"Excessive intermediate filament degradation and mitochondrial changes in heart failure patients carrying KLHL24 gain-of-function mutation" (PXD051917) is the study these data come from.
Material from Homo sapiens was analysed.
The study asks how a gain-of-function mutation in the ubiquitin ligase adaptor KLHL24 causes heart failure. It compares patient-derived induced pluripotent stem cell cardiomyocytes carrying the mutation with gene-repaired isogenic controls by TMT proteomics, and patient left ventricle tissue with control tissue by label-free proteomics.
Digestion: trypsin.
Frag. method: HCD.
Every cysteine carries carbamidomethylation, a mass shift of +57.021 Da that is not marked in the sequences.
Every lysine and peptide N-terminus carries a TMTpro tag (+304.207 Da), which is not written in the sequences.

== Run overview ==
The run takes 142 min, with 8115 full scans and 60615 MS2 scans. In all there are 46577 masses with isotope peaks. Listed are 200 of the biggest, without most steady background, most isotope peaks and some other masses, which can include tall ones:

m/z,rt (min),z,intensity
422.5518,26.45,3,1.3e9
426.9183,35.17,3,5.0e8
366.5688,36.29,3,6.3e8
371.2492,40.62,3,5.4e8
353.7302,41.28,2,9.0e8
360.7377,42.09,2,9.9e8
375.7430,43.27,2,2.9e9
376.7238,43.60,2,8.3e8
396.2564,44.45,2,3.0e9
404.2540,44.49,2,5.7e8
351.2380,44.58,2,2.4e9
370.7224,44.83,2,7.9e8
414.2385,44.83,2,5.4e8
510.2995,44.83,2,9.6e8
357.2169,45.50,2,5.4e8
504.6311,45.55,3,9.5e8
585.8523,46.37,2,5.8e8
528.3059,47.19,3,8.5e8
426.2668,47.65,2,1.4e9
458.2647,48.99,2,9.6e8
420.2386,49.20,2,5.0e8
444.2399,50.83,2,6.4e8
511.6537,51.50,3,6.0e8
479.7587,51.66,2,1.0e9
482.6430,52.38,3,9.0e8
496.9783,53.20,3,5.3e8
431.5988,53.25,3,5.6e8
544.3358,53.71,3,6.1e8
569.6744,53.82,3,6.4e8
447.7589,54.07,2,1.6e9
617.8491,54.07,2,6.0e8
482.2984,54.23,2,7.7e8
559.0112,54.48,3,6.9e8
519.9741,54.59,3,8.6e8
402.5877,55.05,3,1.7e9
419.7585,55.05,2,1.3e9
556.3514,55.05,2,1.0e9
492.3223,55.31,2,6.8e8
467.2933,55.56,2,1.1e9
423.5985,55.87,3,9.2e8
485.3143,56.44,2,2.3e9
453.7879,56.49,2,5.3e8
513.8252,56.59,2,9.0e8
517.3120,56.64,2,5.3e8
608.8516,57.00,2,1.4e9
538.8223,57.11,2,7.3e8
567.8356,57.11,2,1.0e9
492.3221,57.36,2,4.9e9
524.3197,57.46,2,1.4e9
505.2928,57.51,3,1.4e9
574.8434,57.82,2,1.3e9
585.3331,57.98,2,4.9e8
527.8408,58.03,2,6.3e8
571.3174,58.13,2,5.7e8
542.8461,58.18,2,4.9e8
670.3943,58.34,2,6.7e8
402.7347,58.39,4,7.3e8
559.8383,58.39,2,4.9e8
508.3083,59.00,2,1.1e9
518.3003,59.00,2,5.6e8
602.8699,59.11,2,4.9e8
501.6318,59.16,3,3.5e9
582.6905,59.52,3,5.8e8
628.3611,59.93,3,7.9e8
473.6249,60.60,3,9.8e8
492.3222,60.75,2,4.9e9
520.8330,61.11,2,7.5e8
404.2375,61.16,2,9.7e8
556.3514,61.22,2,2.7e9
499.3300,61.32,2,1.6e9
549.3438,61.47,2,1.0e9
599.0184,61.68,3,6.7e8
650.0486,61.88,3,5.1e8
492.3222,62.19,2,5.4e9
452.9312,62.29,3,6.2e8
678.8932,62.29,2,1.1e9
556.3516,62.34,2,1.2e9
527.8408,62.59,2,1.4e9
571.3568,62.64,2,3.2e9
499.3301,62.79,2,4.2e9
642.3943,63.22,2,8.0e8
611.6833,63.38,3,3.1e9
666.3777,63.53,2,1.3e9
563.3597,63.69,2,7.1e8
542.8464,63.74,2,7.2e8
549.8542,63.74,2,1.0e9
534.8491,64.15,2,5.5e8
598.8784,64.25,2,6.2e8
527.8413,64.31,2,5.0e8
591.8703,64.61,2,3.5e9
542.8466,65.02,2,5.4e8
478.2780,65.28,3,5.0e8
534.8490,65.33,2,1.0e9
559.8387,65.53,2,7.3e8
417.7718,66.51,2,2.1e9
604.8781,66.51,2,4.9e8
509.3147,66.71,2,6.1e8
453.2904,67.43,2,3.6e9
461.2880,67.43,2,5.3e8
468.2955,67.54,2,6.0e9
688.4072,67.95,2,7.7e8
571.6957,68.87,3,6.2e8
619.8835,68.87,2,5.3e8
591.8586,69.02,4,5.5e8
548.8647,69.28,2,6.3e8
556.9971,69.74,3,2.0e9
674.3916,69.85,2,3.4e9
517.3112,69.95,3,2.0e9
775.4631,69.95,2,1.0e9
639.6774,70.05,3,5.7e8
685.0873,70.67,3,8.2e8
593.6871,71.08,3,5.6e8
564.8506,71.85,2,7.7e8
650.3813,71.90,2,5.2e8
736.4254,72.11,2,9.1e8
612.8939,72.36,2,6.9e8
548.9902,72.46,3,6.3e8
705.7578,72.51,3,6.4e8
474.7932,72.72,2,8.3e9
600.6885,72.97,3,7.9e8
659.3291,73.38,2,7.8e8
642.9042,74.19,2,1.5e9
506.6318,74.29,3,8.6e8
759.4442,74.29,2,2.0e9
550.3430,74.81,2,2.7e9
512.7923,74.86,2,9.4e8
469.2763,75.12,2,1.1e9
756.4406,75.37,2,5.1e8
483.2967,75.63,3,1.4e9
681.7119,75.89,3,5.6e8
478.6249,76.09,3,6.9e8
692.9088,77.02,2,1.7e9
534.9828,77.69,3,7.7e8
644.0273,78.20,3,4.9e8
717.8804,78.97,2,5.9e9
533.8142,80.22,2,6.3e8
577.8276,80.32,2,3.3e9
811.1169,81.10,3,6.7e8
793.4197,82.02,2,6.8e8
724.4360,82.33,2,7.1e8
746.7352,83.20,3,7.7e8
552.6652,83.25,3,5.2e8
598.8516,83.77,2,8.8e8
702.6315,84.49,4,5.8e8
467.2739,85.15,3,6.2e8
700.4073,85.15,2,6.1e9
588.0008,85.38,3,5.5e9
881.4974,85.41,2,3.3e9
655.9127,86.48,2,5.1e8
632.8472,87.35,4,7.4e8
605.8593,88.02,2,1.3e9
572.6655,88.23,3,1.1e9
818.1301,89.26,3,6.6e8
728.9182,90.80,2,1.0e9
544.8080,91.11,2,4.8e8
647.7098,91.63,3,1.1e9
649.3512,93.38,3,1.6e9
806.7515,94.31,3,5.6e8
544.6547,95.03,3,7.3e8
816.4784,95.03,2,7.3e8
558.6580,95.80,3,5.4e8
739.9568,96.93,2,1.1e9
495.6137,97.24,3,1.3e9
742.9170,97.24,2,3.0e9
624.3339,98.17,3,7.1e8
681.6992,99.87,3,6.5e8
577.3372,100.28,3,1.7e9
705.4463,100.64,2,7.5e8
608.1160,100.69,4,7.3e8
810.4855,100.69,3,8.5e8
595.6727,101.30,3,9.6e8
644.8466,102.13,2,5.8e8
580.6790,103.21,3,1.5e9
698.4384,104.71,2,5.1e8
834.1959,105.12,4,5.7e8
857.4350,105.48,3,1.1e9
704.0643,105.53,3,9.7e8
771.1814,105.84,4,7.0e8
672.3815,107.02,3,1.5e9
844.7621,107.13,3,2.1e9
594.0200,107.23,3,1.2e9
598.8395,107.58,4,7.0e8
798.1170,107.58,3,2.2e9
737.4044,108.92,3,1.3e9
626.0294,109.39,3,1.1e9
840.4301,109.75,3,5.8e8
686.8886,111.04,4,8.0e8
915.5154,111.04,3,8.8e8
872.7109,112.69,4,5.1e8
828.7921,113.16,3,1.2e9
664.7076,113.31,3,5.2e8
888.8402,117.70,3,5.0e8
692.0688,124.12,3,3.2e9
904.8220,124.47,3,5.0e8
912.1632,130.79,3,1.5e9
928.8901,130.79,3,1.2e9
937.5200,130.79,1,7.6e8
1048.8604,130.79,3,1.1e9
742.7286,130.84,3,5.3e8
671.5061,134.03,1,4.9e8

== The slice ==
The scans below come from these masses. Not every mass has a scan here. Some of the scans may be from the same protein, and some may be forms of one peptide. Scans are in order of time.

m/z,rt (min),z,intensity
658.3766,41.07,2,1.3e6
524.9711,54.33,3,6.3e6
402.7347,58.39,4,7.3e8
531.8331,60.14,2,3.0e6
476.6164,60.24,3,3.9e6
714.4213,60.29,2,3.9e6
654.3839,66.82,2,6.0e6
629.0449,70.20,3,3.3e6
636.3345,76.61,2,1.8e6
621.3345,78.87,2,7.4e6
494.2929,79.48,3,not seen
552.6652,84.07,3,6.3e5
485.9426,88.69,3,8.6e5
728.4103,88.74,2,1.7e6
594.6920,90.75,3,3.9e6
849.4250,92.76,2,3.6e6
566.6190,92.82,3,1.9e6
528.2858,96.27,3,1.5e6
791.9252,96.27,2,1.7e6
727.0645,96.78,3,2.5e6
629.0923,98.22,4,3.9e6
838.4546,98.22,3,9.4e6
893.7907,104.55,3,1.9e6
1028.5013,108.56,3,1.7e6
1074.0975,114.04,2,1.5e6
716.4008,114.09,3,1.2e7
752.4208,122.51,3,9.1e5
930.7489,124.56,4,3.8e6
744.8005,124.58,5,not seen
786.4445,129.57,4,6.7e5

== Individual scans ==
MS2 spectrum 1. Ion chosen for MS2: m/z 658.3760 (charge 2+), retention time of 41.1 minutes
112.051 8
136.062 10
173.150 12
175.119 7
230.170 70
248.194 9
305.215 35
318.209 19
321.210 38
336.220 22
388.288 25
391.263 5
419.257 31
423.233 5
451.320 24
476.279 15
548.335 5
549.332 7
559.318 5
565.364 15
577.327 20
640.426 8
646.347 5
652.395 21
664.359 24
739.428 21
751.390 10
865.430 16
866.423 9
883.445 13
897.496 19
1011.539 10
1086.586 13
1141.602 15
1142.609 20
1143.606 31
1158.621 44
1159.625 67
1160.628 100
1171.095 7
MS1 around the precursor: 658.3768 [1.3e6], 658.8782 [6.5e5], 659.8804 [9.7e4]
Fragment annotation: y1 451.320; y2 565.364; y3 652.395; y4 739.428; y6 897.496; b1 419.257; b2 476.279; b3 577.327; b4 664.359; b5 751.390; b6 865.430; y2-NH3 548.335; b3-H2O 559.318; b4-H2O 646.347; a1 391.263; a3 549.332; tag ion 305.215
Rank 1: NGTSSNK 99%
From: Signal transducing adapter molecule 2 (STAM2, O75886)

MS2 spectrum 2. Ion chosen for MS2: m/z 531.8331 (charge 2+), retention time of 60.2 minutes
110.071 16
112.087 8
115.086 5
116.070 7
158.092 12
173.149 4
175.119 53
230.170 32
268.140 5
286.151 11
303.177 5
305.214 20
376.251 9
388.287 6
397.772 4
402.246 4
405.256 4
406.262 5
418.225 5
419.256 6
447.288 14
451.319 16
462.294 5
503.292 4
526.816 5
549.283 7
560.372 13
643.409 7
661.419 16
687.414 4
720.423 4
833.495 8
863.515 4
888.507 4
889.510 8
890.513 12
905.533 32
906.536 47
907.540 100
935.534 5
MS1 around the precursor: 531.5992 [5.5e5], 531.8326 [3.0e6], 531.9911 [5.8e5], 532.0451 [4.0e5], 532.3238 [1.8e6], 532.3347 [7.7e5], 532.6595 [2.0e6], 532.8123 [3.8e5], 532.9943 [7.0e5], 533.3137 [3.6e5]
Fragment annotation: y1 175.119; y2 303.177; y3 402.246; y4 503.292; y6 687.414; b1 376.251; b2 447.288; b3 560.372; b4 661.419; y1-NH3 158.092; y2-NH3 286.151; b4-H2O 643.409; immonium R-NH3 112.087; tag ion 305.214
Rank 1: AAITVQR 99%
From: Eukaryotic translation initiation factor 4 gamma 3 (EIF4G3, O43432) (or a close relative)

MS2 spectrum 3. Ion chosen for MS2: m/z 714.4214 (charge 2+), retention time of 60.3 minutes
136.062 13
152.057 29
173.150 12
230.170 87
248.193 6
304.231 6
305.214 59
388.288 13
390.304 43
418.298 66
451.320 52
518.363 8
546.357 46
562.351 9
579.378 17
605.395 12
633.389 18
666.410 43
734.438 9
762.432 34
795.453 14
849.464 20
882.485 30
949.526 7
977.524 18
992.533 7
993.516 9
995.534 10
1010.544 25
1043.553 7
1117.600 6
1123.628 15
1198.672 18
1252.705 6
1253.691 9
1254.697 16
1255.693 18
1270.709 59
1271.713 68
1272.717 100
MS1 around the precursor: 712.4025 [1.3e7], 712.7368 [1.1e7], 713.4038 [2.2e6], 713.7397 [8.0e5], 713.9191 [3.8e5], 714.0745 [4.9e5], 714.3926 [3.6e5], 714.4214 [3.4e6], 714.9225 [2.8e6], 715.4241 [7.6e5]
Fragment annotation: y1 451.320; y2 579.378; y3 666.410; y4 795.453; y5 882.485; y6 1010.544; b1 418.298; b2 546.357; b3 633.389; b4 762.432; b5 849.464; b6 977.524; y2-NH3 562.351; y6-H2O 992.533; y6-NH3 993.516; a1 390.304; a2 518.363; a3 605.395; a4 734.438; a6 949.526; tag ion 305.214
Rank 1: LQSESQK 99%
From: Conserved oligomeric Golgi complex subunit 6 (COG6, Q9Y2V7)

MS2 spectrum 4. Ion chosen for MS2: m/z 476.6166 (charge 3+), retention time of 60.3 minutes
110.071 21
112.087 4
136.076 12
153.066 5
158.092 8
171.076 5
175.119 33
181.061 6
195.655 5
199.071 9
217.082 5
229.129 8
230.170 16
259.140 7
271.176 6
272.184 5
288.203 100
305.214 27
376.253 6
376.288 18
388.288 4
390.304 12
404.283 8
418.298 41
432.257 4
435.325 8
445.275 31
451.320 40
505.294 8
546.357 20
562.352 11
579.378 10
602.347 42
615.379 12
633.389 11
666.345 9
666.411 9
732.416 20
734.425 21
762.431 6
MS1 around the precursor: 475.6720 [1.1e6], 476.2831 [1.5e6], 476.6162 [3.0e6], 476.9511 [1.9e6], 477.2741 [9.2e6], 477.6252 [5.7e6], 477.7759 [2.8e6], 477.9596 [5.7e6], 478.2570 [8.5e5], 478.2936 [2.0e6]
Same neutral mass as scan 3, at another charge and at about the same time. The peaks in common include that scan's b1, b2, b3, b4, y1, y2 and y3.
Fragment annotation: y1 451.320; y2 579.378; y3 666.411; b1 418.298; b2 546.357; b3 633.389; b4 762.431; y2-NH3 562.352; b3-H2O 615.379; a1 390.304; tag ion 305.214
Rank 1: LQSESQK 99%
From: Conserved oligomeric Golgi complex subunit 6 (COG6, Q9Y2V7)

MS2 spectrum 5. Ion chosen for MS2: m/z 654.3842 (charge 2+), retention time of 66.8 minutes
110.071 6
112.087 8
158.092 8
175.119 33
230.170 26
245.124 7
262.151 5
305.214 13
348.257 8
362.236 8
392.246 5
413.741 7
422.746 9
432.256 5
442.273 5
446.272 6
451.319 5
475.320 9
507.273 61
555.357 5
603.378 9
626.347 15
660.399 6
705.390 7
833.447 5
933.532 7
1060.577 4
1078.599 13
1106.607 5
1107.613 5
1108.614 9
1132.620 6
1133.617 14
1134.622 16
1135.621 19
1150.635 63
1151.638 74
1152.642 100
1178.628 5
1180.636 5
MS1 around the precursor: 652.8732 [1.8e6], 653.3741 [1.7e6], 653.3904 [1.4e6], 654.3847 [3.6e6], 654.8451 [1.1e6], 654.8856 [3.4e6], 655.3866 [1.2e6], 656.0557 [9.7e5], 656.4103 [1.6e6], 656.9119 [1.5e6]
Fragment annotation: y1 175.119; y2 262.151; y4 446.272; y7 705.390; y8 833.447; b1 362.236; b2 475.320; b3 603.378; b4 660.399; b7 933.532; y1-NH3 158.092; y2-NH3 245.124; immonium R-NH3 112.087; tag ion 305.214
Rank 1: GLQGTTALSR 99%
From: Methyltransferase HEMK2 (HEMK2, Q9Y5N5)

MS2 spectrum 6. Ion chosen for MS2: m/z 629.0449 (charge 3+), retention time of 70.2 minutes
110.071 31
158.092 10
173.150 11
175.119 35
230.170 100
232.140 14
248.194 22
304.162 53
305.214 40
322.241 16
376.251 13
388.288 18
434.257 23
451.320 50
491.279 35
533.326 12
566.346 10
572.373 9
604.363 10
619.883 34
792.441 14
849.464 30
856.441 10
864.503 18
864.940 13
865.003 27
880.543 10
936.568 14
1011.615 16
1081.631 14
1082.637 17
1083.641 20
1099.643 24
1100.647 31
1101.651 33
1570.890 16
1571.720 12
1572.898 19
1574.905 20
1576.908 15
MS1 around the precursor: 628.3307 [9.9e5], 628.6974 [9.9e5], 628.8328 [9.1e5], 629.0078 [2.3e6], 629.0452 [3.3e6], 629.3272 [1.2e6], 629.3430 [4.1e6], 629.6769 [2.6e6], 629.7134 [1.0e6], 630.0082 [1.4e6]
Fragment annotation: y1 451.320; y2 566.346; y4 792.441; y5 849.464; b1 376.251; b2 491.279; b3 604.363; tag ion 305.214
Rank 1: ADIKGPEDK 99%
From: ATP synthase F(1) complex subunit gamma, mitochondrial (ATP5F1C, P36542)

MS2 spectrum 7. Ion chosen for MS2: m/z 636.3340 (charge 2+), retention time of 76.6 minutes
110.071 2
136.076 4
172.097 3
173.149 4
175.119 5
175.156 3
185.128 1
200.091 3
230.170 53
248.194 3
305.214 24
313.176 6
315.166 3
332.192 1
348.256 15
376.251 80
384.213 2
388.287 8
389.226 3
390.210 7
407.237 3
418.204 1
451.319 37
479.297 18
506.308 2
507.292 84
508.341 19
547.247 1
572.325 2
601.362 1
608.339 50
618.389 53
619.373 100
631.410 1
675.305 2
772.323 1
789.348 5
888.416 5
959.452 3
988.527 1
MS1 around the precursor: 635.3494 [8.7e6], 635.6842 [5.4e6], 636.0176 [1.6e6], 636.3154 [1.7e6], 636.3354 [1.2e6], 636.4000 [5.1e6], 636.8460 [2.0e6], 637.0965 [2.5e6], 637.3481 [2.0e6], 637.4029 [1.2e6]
Fragment annotation: no assignments
Rank 1: no reliable match

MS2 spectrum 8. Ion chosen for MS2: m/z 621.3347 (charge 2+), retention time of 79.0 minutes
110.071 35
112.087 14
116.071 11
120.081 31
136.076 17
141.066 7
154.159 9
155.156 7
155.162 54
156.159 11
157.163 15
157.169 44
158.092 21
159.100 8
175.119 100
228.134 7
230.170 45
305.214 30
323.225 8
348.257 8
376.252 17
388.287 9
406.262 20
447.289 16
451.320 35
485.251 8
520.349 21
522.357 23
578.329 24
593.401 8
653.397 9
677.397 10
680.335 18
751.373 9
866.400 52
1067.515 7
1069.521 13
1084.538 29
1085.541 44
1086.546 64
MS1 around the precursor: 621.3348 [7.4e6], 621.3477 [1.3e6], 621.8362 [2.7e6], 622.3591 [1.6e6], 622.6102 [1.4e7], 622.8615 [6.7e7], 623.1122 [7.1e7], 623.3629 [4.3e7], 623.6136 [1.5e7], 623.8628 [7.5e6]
Fragment annotation: y1 175.119; b1 376.252; b2 447.289; b3 578.329; b4 677.397; y1-NH3 158.092; a1 348.257; immonium R-NH3 112.087; immonium F 120.081; tag ion 305.214
Rank 1: AAMVQFDR 98%
From: Conserved oligomeric Golgi complex subunit 6 (COG6, Q9Y2V7)

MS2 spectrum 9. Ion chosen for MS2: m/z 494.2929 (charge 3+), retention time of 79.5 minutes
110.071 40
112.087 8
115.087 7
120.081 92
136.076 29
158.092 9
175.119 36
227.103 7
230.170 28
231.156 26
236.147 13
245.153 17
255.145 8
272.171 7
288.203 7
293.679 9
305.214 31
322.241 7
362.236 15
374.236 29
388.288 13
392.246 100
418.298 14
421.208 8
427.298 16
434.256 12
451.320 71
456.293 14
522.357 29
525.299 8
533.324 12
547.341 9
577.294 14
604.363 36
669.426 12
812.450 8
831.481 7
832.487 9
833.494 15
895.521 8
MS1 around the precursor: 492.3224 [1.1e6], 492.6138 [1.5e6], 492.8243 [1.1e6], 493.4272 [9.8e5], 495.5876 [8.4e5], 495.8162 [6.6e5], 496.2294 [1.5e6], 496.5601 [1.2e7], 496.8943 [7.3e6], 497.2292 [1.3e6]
Fragment annotation: y1 451.320; y2 522.357; y3 669.426; y5 895.521; b1 392.246; b5 812.450; int PPPE 421.208; immonium F 120.081; tag ion 305.214
Rank 1: SPPPEFAK 99%
From: Importin subunit alpha-5 (KPNA1, P52294)

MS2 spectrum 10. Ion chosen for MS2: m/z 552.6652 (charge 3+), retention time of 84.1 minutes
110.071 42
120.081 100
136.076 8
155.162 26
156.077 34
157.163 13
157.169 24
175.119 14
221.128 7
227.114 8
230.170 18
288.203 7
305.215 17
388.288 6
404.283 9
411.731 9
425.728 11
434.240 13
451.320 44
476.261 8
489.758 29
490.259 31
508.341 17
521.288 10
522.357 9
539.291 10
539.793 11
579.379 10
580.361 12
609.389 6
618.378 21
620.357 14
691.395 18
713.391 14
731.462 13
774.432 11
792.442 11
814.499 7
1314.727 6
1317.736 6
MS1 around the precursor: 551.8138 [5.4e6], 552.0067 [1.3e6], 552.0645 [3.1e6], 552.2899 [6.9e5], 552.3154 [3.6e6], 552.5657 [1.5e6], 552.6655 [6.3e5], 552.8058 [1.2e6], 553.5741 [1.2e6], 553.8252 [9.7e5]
Fragment annotation: y1 451.320; y2 508.341; y3 579.379; b2 521.288; b3 620.357; b4 691.395; b5 792.442; b5-H2O 774.432; tag ion 305.215
Rank 1: SEVATLTAAGK 99%
From: ATP synthase F(1) complex subunit gamma, mitochondrial (ATP5F1C, P36542)

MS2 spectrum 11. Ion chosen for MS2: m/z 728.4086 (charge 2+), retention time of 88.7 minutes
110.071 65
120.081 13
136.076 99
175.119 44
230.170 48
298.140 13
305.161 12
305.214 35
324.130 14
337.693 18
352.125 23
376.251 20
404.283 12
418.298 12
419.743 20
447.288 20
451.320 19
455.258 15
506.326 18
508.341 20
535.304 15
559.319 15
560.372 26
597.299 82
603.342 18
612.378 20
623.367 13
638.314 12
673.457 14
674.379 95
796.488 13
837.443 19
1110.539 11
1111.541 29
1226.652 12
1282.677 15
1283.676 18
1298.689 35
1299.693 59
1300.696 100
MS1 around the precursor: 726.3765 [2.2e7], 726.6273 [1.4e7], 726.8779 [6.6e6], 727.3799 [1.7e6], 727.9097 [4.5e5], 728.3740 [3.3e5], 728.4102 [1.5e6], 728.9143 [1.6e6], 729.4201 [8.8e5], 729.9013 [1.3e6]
Fragment annotation: y1 175.119; y5 597.299; b1 376.251; b2 447.288; b3 560.372; b4 673.457; y2-NH3 305.161; immonium F 120.081; tag ion 305.214
Rank 1: AAIIADSSTFR 99%
From: Eukaryotic translation initiation factor 4 gamma 3 (EIF4G3, O43432)

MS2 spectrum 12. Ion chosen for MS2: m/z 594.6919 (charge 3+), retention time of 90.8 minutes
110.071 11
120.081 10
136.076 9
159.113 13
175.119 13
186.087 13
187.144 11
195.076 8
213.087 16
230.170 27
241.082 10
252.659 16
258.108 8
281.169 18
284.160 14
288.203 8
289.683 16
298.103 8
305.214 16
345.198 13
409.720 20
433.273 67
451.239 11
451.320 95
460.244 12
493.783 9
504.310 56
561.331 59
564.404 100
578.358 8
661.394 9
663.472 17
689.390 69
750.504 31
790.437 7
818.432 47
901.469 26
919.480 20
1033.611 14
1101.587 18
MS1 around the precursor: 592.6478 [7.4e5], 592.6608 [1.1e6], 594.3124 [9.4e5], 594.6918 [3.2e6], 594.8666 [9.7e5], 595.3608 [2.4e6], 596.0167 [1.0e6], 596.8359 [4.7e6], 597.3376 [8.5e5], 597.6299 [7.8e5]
Fragment annotation: y1 451.320; y2 564.404; y3 663.472; y4 750.504; b1 433.273; b2 504.310; b3 561.331; b4 689.390; b5 818.432; b6 919.480; b6-H2O 901.469; b8-H2O 1101.587; a4 661.394; a5 790.437; int GQ 186.087; int QE 258.108; tag ion 305.214
Rank 1: QAGQETLSVLK 99%
From: Methyltransferase HEMK2 (HEMK2, Q9Y5N5)

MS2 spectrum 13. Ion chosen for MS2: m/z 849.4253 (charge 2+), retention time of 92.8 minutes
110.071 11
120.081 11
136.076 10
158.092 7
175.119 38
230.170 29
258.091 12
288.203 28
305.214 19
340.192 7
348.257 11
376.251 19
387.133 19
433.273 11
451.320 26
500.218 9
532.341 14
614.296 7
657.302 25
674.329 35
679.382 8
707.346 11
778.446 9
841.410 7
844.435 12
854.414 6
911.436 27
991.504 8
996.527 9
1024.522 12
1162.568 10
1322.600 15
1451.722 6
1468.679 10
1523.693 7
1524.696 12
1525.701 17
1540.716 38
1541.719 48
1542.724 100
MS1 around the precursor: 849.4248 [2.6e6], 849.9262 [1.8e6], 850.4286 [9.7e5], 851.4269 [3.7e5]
Fragment annotation: y1 175.119; y2 288.203; y5 674.329; y7 844.435; y8 991.504; y10 1162.568; y11 1322.600; b1 376.251; b4 707.346; b5 854.414; b6 911.436; b7 1024.522; y1-NH3 158.092; y5-NH3 657.302; a1 348.257; a7 996.527; int PCE 387.133; int IPCE 500.218; immonium F 120.081; tag ion 305.214
Rank 1: ACGNFGIPCELR 99%
From: Bifunctional phosphoribosylaminoimidazole carboxylase/phosphoribosylaminoimidazole succinocarboxamide synthetase (PAICS, P22234)

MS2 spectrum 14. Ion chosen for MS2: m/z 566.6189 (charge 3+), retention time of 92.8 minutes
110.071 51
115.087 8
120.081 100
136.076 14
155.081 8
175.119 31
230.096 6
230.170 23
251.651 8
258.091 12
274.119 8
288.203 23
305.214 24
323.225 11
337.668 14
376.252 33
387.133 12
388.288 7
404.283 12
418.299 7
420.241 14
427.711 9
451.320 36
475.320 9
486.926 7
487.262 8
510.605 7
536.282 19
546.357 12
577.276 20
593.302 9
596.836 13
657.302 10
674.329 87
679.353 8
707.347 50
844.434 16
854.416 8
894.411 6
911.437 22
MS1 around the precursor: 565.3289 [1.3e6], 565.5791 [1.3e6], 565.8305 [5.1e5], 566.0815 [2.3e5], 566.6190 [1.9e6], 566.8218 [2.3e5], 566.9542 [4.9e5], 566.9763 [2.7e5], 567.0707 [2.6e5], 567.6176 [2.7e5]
Same neutral mass as scan 13, in a different charge state and at about the same time. The peaks in common include scan 13's b1, b4, b5, b6, y1, y2, y5 and y7.
Fragment annotation: y1 175.119; y2 288.203; y4 577.276; y5 674.329; y5²⁺ 337.668; y7 844.434; b1 376.252; b2 536.282; b3 593.302; b4 707.347; b5 854.416; b6 911.437; y5-NH3 657.302; b6-NH3 894.411; a4 679.353; int PC-CO 230.096; int PC 258.091; int PCE 387.133; immonium F 120.081; tag ion 305.214
Rank 1: ACGNFGIPCELR 99%
From: Bifunctional phosphoribosylaminoimidazole carboxylase/phosphoribosylaminoimidazole succinocarboxamide synthetase (PAICS, P22234)

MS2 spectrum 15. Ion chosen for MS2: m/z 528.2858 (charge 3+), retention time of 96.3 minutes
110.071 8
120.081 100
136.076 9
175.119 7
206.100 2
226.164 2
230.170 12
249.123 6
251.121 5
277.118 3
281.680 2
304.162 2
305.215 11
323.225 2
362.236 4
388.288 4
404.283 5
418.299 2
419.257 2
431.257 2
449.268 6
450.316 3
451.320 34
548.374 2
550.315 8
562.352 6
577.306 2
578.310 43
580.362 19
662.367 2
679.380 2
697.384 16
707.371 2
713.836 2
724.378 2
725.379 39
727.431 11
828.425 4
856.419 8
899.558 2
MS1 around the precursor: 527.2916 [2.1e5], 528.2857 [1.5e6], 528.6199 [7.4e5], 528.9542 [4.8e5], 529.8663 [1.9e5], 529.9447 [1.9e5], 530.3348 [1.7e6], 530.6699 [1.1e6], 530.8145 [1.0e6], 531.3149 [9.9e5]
Fragment annotation: y1 451.320; y1²⁺ 226.164; y2 580.362; y3 727.431; b1 362.236; b2 449.268; b3 578.310; b4 725.379; b5 856.419; y2-H2O 562.352; y2-H2O²⁺ 281.680; b2-H2O 431.257; b4-H2O 707.371; a3 550.315; a4 697.384; a5 828.425; int EF-CO 249.123; int EF 277.118; immonium F 120.081; tag ion 305.215
Rank 1: GSEFMFEK 99%
From: RRP12-like protein (RRP12, Q5JTH9)

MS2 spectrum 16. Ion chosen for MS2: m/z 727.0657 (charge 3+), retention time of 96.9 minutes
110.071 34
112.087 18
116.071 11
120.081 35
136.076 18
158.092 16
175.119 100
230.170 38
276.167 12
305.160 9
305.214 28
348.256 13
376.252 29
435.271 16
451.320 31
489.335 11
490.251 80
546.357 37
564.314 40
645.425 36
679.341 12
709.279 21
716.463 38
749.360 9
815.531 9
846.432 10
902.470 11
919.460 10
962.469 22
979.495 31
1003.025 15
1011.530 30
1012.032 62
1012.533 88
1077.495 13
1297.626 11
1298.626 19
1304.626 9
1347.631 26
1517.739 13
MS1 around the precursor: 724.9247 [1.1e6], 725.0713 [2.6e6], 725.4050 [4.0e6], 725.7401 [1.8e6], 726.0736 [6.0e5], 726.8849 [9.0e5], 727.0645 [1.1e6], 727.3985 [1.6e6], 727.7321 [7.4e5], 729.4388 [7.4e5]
Fragment annotation: y1 175.119; y3 435.271; y4 564.314; y5 679.341; y8 979.495; y8²⁺ 490.251; y18²⁺ 902.470; b1 376.252; b2 489.335; b3 546.357; b4 645.425; b5 716.463; b6 815.531; y1-NH3 158.092; y2-NH3 305.160; y8-NH3 962.469; y9-NH3 1077.495; y13-NH3 1347.631; y15-NH3 1517.739; a1 348.256; immonium R-NH3 112.087; immonium F 120.081; tag ion 305.214
Rank 1: ALGVAVGGGVDGSRDELFR 99%
From: Syntaxin-18 (STX18, Q9P2W9)

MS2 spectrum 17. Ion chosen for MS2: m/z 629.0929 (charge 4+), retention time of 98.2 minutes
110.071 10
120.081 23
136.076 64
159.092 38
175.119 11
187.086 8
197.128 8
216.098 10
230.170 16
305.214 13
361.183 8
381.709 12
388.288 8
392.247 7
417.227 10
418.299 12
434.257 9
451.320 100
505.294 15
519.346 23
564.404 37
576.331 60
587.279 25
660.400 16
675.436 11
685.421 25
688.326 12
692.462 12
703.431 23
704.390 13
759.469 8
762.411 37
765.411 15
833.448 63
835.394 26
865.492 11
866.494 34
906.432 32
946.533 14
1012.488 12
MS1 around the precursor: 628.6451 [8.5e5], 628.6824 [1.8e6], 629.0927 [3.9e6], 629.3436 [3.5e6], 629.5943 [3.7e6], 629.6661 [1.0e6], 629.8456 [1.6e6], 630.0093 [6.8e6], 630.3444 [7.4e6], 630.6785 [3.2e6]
Fragment annotation: y1 451.320; y2 564.404; y3 692.462; b1 434.257; b2 505.294; b3 576.331; b4 762.411; b5 833.448; b6 946.533; y3-NH3 675.436; int TN 216.098; immonium W 159.092; tag ion 305.214
Rank 1: EAAWAITNATSGGSAEQIK 99%
From: Importin subunit alpha-5 (KPNA1, P52294)

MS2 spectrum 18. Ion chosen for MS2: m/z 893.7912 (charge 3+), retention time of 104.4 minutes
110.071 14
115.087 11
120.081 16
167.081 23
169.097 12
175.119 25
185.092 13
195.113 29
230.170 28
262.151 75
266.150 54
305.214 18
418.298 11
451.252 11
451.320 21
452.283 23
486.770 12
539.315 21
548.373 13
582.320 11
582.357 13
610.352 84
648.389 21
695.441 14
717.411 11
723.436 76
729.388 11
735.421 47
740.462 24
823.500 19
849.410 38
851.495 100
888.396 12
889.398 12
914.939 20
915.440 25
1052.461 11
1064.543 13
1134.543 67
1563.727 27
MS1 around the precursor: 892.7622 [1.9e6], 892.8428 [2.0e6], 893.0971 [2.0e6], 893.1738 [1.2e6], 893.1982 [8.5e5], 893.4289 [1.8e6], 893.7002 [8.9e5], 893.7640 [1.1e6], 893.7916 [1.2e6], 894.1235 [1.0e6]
Fragment annotation: y1 175.119; y2 262.151; y7 849.410; y10 1134.543; y15 1563.727; y18²⁺ 914.939; b1 452.283; b2 539.315; b3 610.352; b4 723.436; b5 851.495; a3 582.357; a4 695.441; a5 823.500; int PS-H2O 167.081; int PA 169.097; int PS 185.092; int PP 195.113; int PPA 266.150; immonium F 120.081; tag ion 305.214; y18²⁺ 13C 915.440
Rank 1: FSALQPPAPSGSTPSTPVEFDSR 90%
From: Eukaryotic translation initiation factor 4 gamma 3 (EIF4G3, O43432)

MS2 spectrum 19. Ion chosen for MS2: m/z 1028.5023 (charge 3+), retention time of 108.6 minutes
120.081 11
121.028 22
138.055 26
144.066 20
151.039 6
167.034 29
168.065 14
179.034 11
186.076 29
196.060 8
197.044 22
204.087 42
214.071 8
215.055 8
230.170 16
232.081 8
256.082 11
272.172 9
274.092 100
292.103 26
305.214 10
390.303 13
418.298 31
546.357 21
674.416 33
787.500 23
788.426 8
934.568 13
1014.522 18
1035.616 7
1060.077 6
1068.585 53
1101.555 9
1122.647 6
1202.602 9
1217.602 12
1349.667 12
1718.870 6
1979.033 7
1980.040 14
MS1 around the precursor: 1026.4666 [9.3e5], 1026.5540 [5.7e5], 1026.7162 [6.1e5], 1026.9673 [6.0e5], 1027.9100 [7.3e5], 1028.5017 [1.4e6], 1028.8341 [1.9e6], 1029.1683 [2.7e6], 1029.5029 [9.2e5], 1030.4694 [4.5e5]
Fragment annotation: y2 272.172; y8 788.426; y10 1014.522; y11 1101.555; y12 1202.602; y13 1349.667; y16 1718.870; b1 418.298; b2 546.357; b3 674.416; b4 787.500; b5 934.568; b6 1035.616; b7 1122.647; a1 390.303; HexNAc fragment 138.055; HexNAc fragment 144.066; HexNAc-2H2O 168.065; HexNAc-H2O 186.076; HexNAc 204.087; NeuAc-H2O 274.092; NeuAc 292.103; Y0²⁺ 1068.585; immonium F 120.081; tag ion 305.214
Rank 1: IQQLFTSPESSVTAAPR with O-linked sugar of composition HexNAc1Hex1NeuAc2 (+947.323 Da); the site is not settled 90%
From: Protein FAM3A (FAM3A, P98173)

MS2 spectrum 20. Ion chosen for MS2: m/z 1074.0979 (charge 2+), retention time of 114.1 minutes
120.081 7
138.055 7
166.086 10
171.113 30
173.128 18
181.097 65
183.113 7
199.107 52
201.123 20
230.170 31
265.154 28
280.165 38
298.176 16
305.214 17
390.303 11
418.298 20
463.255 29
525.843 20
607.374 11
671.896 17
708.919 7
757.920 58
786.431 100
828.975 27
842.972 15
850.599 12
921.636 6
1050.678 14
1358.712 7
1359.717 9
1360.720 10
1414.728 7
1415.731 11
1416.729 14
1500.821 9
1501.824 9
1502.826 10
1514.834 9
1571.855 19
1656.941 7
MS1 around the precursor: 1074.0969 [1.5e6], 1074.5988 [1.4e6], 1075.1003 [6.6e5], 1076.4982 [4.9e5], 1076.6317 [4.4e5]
Fragment annotation: y1 166.086; y2 265.154; y4 463.255; b1 418.298; b2 850.599; b3 921.636; b4 1050.678; b8 1514.834; b8²⁺ 757.920; b9 1571.855; b9²⁺ 786.431; b10²⁺ 842.972; a1 390.303; int GI 171.113; int TV-CO 173.128; int PT-H2O 181.097; int TV-H2O 183.113; int PT 199.107; int TV 201.123; int PTV-H2O 280.165; int PTV 298.176; immonium F 120.081; tag ion 305.214
Rank 1: IKAEYEGDGIPTVF 99%
From: Bifunctional phosphoribosylaminoimidazole carboxylase/phosphoribosylaminoimidazole succinocarboxamide synthetase (PAICS, P22234)

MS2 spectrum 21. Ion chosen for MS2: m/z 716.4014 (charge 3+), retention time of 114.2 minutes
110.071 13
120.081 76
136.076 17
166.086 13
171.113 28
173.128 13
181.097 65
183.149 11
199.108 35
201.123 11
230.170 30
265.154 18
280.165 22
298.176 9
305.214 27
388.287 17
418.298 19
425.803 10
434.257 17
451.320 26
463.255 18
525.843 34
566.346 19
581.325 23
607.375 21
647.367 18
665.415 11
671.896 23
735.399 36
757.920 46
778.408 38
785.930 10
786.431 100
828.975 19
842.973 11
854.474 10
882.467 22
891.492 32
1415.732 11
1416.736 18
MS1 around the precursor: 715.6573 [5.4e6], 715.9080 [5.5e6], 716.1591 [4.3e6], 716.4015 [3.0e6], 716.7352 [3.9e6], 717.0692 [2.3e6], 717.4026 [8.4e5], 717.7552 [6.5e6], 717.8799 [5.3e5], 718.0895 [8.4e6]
Same neutral mass as scan 20, in a different charge state and at about the same time. Shared peaks include scan 20's b1, b8²⁺, b9²⁺, b10²⁺, y1, y2 and y4.
Fragment annotation: y1 166.086; y2 265.154; y4 463.255; b1 418.298; b2²⁺ 425.803; b4²⁺ 525.843; b5²⁺ 607.375; b6²⁺ 671.896; b8²⁺ 757.920; b9²⁺ 786.431; b10²⁺ 842.973; b11²⁺ 891.492; int GI 171.113; int TV-CO 173.128; int PT-H2O 181.097; int PT 199.108; int TV 201.123; int PTV-H2O 280.165; int PTV 298.176; immonium F 120.081; immonium Y 136.076; tag ion 305.214
Rank 1: IKAEYEGDGIPTVF 99%
From: Bifunctional phosphoribosylaminoimidazole carboxylase/phosphoribosylaminoimidazole succinocarboxamide synthetase (PAICS, P22234)

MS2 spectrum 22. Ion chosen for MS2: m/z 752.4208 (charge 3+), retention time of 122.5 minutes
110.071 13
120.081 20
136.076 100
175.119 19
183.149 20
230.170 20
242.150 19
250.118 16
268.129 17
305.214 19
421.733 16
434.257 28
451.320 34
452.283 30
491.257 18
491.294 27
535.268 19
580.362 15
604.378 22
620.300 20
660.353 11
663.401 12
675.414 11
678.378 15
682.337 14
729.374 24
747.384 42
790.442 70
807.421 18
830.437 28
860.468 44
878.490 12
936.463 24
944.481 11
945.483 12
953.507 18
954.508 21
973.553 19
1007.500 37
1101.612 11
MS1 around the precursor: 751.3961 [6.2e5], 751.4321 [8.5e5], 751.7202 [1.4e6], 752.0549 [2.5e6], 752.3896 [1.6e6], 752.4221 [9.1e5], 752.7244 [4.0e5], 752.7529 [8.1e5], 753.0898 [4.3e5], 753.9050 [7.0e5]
Fragment annotation: y1 451.320; y2 580.362; b1 434.257; b3 660.353; b4 747.384; b5 860.468; b6 973.553; b7 1101.612; y3-CH4SO 663.401; y5-CH4SO 878.490; b4-H2O 729.374; tag ion 305.214
Rank 1: EPESILQVLSQM[Oxidation]EK 99%
From: Aspartate aminotransferase, cytoplasmic (GOT1, P17174)
Likely interfering peptide: WLADYLQDNPIETSGAR, charge 3, m/z 751.72; its peaks: y1 175.119; y5 491.257; b2 604.378; y6 620.300; b3 675.414; b4 790.442; y8 830.437; y9 944.481; b5 953.507

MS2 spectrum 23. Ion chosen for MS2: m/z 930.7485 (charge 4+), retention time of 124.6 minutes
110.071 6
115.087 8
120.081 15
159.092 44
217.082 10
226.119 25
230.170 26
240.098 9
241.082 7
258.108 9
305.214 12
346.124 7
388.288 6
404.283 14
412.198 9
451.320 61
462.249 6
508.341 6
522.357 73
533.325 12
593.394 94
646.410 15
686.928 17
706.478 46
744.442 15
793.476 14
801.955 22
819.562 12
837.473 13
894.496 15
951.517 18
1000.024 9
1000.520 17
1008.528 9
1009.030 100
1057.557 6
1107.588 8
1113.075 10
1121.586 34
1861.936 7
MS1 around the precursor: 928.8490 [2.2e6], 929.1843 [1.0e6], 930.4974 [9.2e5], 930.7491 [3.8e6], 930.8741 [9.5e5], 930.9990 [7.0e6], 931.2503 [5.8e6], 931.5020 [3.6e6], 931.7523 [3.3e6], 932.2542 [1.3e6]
Fragment annotation: y1 451.320; y2 522.357; y3 593.394; y4 706.478; y5 819.562; b1 404.283; b2 533.325; b3 646.410; b4 793.476; b6²⁺ 686.928; b7²⁺ 744.442; b8²⁺ 801.955; b9²⁺ 837.473; b10²⁺ 894.496; b11²⁺ 951.517; b12²⁺ 1009.030; b13²⁺ 1057.557; b14²⁺ 1121.586; b12-H2O²⁺ 1000.024; b12-NH3²⁺ 1000.520; b14-NH3²⁺ 1113.075; int SE 217.082; int PQ 226.119; int EQ-H2O 240.098; int EQ 258.108; int SEE 346.124; int PQW 412.198; immonium F 120.081; immonium W 159.092; tag ion 305.214
Rank 1: VELFFKDDANNDPQWSEEQLIAAK 99%
From: Bifunctional phosphoribosylaminoimidazole carboxylase/phosphoribosylaminoimidazole succinocarboxamide synthetase (PAICS, P22234)

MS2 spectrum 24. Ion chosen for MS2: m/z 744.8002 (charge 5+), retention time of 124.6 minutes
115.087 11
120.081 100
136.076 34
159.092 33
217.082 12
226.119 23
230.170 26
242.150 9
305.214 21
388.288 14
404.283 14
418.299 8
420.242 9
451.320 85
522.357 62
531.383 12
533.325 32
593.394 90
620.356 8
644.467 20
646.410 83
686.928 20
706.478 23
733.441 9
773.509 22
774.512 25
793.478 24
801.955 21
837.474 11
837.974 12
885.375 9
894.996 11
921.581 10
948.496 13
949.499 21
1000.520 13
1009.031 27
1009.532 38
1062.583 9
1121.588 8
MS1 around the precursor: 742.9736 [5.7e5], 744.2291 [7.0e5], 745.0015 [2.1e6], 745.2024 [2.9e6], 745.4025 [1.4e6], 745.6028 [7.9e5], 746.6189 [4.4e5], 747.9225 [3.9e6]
Same neutral mass as scan 23, at another charge and at about the same time. Shared peaks include that scan's b8²⁺, b9²⁺, b12²⁺, b14²⁺, y1, y2, y3 and y4.
Fragment annotation: y1 451.320; y2 522.357; y3 593.394; y4 706.478; b1 404.283; b2 533.325; b3 646.410; b4 793.478; b6²⁺ 686.928; b8²⁺ 801.955; b9²⁺ 837.474; b12²⁺ 1009.031; b14²⁺ 1121.588; b12-NH3²⁺ 1000.520; int SE 217.082; int PQ 226.119; int QL 242.150; immonium F 120.081; immonium W 159.092; tag ion 305.214; b9²⁺ 13C 837.974; b12²⁺ 13C 1009.532
Rank 1: VELFFKDDANNDPQWSEEQLIAAK 99%
From: Bifunctional phosphoribosylaminoimidazole carboxylase/phosphoribosylaminoimidazole succinocarboxamide synthetase (PAICS, P22234)

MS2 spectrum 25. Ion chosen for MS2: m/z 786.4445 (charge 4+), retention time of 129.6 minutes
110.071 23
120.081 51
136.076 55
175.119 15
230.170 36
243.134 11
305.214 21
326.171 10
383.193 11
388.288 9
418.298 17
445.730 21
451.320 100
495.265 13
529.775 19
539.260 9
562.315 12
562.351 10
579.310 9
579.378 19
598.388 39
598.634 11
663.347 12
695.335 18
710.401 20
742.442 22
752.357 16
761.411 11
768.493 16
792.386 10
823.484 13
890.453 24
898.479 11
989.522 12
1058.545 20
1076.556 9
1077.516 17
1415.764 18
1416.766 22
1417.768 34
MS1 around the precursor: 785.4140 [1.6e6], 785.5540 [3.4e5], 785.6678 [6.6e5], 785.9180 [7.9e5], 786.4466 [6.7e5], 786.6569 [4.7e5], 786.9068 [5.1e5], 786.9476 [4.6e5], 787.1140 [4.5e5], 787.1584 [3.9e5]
Fragment annotation: y1 451.320; b10 1417.768; b13²⁺ 898.479; immonium H 110.071; tag ion 305.214
Rank 1: VLQQEAEIDSIHQLVVGATENIK 60%; alternatively EQVSKMASVRQHLEETTQK picked at isotope +1 15%; alternatively other 25%
More than one sequence is compatible with the scan.
From: Syntaxin-18 (STX18, Q9P2W9), if the peptide is right
Likely interfering peptide: LNDNEVSVLEATGIFK, charge 3, m/z 786.45; its peaks: y2 598.388; b4 761.411; y4 768.493; b5 890.453; b6 989.522; b7 1076.556

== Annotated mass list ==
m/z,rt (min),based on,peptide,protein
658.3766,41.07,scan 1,NGTSSNK,STAM2
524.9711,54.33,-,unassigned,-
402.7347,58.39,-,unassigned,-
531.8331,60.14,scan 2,AAITVQR,EIF4G3 (or a close relative)
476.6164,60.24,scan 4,LQSESQK,COG6
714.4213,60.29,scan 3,LQSESQK,COG6
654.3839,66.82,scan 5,GLQGTTALSR,HEMK2
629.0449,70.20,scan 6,ADIKGPEDK,ATP5F1C
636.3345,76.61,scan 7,unassigned,-
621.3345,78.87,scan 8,AAMVQFDR,COG6
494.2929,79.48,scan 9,SPPPEFAK,KPNA1
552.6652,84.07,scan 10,SEVATLTAAGK,ATP5F1C
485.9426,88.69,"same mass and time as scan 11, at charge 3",AAIIADSSTFR,EIF4G3
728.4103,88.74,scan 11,AAIIADSSTFR,EIF4G3
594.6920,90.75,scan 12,QAGQETLSVLK,HEMK2
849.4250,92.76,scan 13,ACGNFGIPCELR,PAICS
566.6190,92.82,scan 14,ACGNFGIPCELR,PAICS
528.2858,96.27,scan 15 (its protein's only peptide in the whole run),GSEFMFEK,RRP12 (rests on one peptide)
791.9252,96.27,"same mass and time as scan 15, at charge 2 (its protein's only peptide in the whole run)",GSEFMFEK,RRP12 (rests on one peptide)
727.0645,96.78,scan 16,ALGVAVGGGVDGSRDELFR,STX18
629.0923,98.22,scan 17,EAAWAITNATSGGSAEQIK,KPNA1
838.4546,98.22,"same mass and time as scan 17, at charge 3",EAAWAITNATSGGSAEQIK,KPNA1
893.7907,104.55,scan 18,FSALQPPAPSGSTPSTPVEFDSR,EIF4G3
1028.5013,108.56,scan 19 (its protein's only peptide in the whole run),"IQQLFTSPESSVTAAPR, carrying O-linked sugar of composition HexNAc1Hex1NeuAc2 (+947.323 Da) at an undetermined site",FAM3A (rests on one peptide)
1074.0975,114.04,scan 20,IKAEYEGDGIPTVF,PAICS
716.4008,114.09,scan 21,IKAEYEGDGIPTVF,PAICS
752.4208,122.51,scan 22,EPESILQVLSQM[Oxidation]EK,GOT1
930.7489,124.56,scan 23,VELFFKDDANNDPQWSEEQLIAAK,PAICS
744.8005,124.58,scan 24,VELFFKDDANNDPQWSEEQLIAAK,PAICS
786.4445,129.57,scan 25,VLQQEAEIDSIHQLVVGATENIK (uncertain),"STX18, if the peptide is right"

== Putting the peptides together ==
- Scans 2, 11 and 18: 3 peptides of Eukaryotic translation initiation factor 4 gamma 3 (EIF4G3, O43432). These scans cover residues 444-450, 1101-1123 and 1473-1483 of its 1585 residues. 1 of the peptides could also come from a close relative.
- Scans 3, 4 and 8: 2 peptides of Conserved oligomeric Golgi complex subunit 6 (COG6, Q9Y2V7). These scans cover residues 139-145 and 580-587 of its 657 residues.
- Scans 5 and 12: 2 peptides of Methyltransferase HEMK2 (HEMK2, Q9Y5N5). These scans cover residues 190-210 of its 214 residues.
- Scans 6 and 10: 2 peptides of ATP synthase F(1) complex subunit gamma, mitochondrial (ATP5F1C, P36542). These scans cover residues 80-88 and 116-126 of its 298 residues.
- Scans 9 and 17: 2 peptides of Importin subunit alpha-5 (KPNA1, P52294). These scans cover residues 244-251 and 399-417 of its 538 residues.
- Scans 13, 14, 20, 21, 23 and 24: 3 peptides of Bifunctional phosphoribosylaminoimidazole carboxylase/phosphoribosylaminoimidazole succinocarboxamide synthetase (PAICS, P22234). These scans cover residues 126-149, 287-298 and 312-325 of its 425 residues.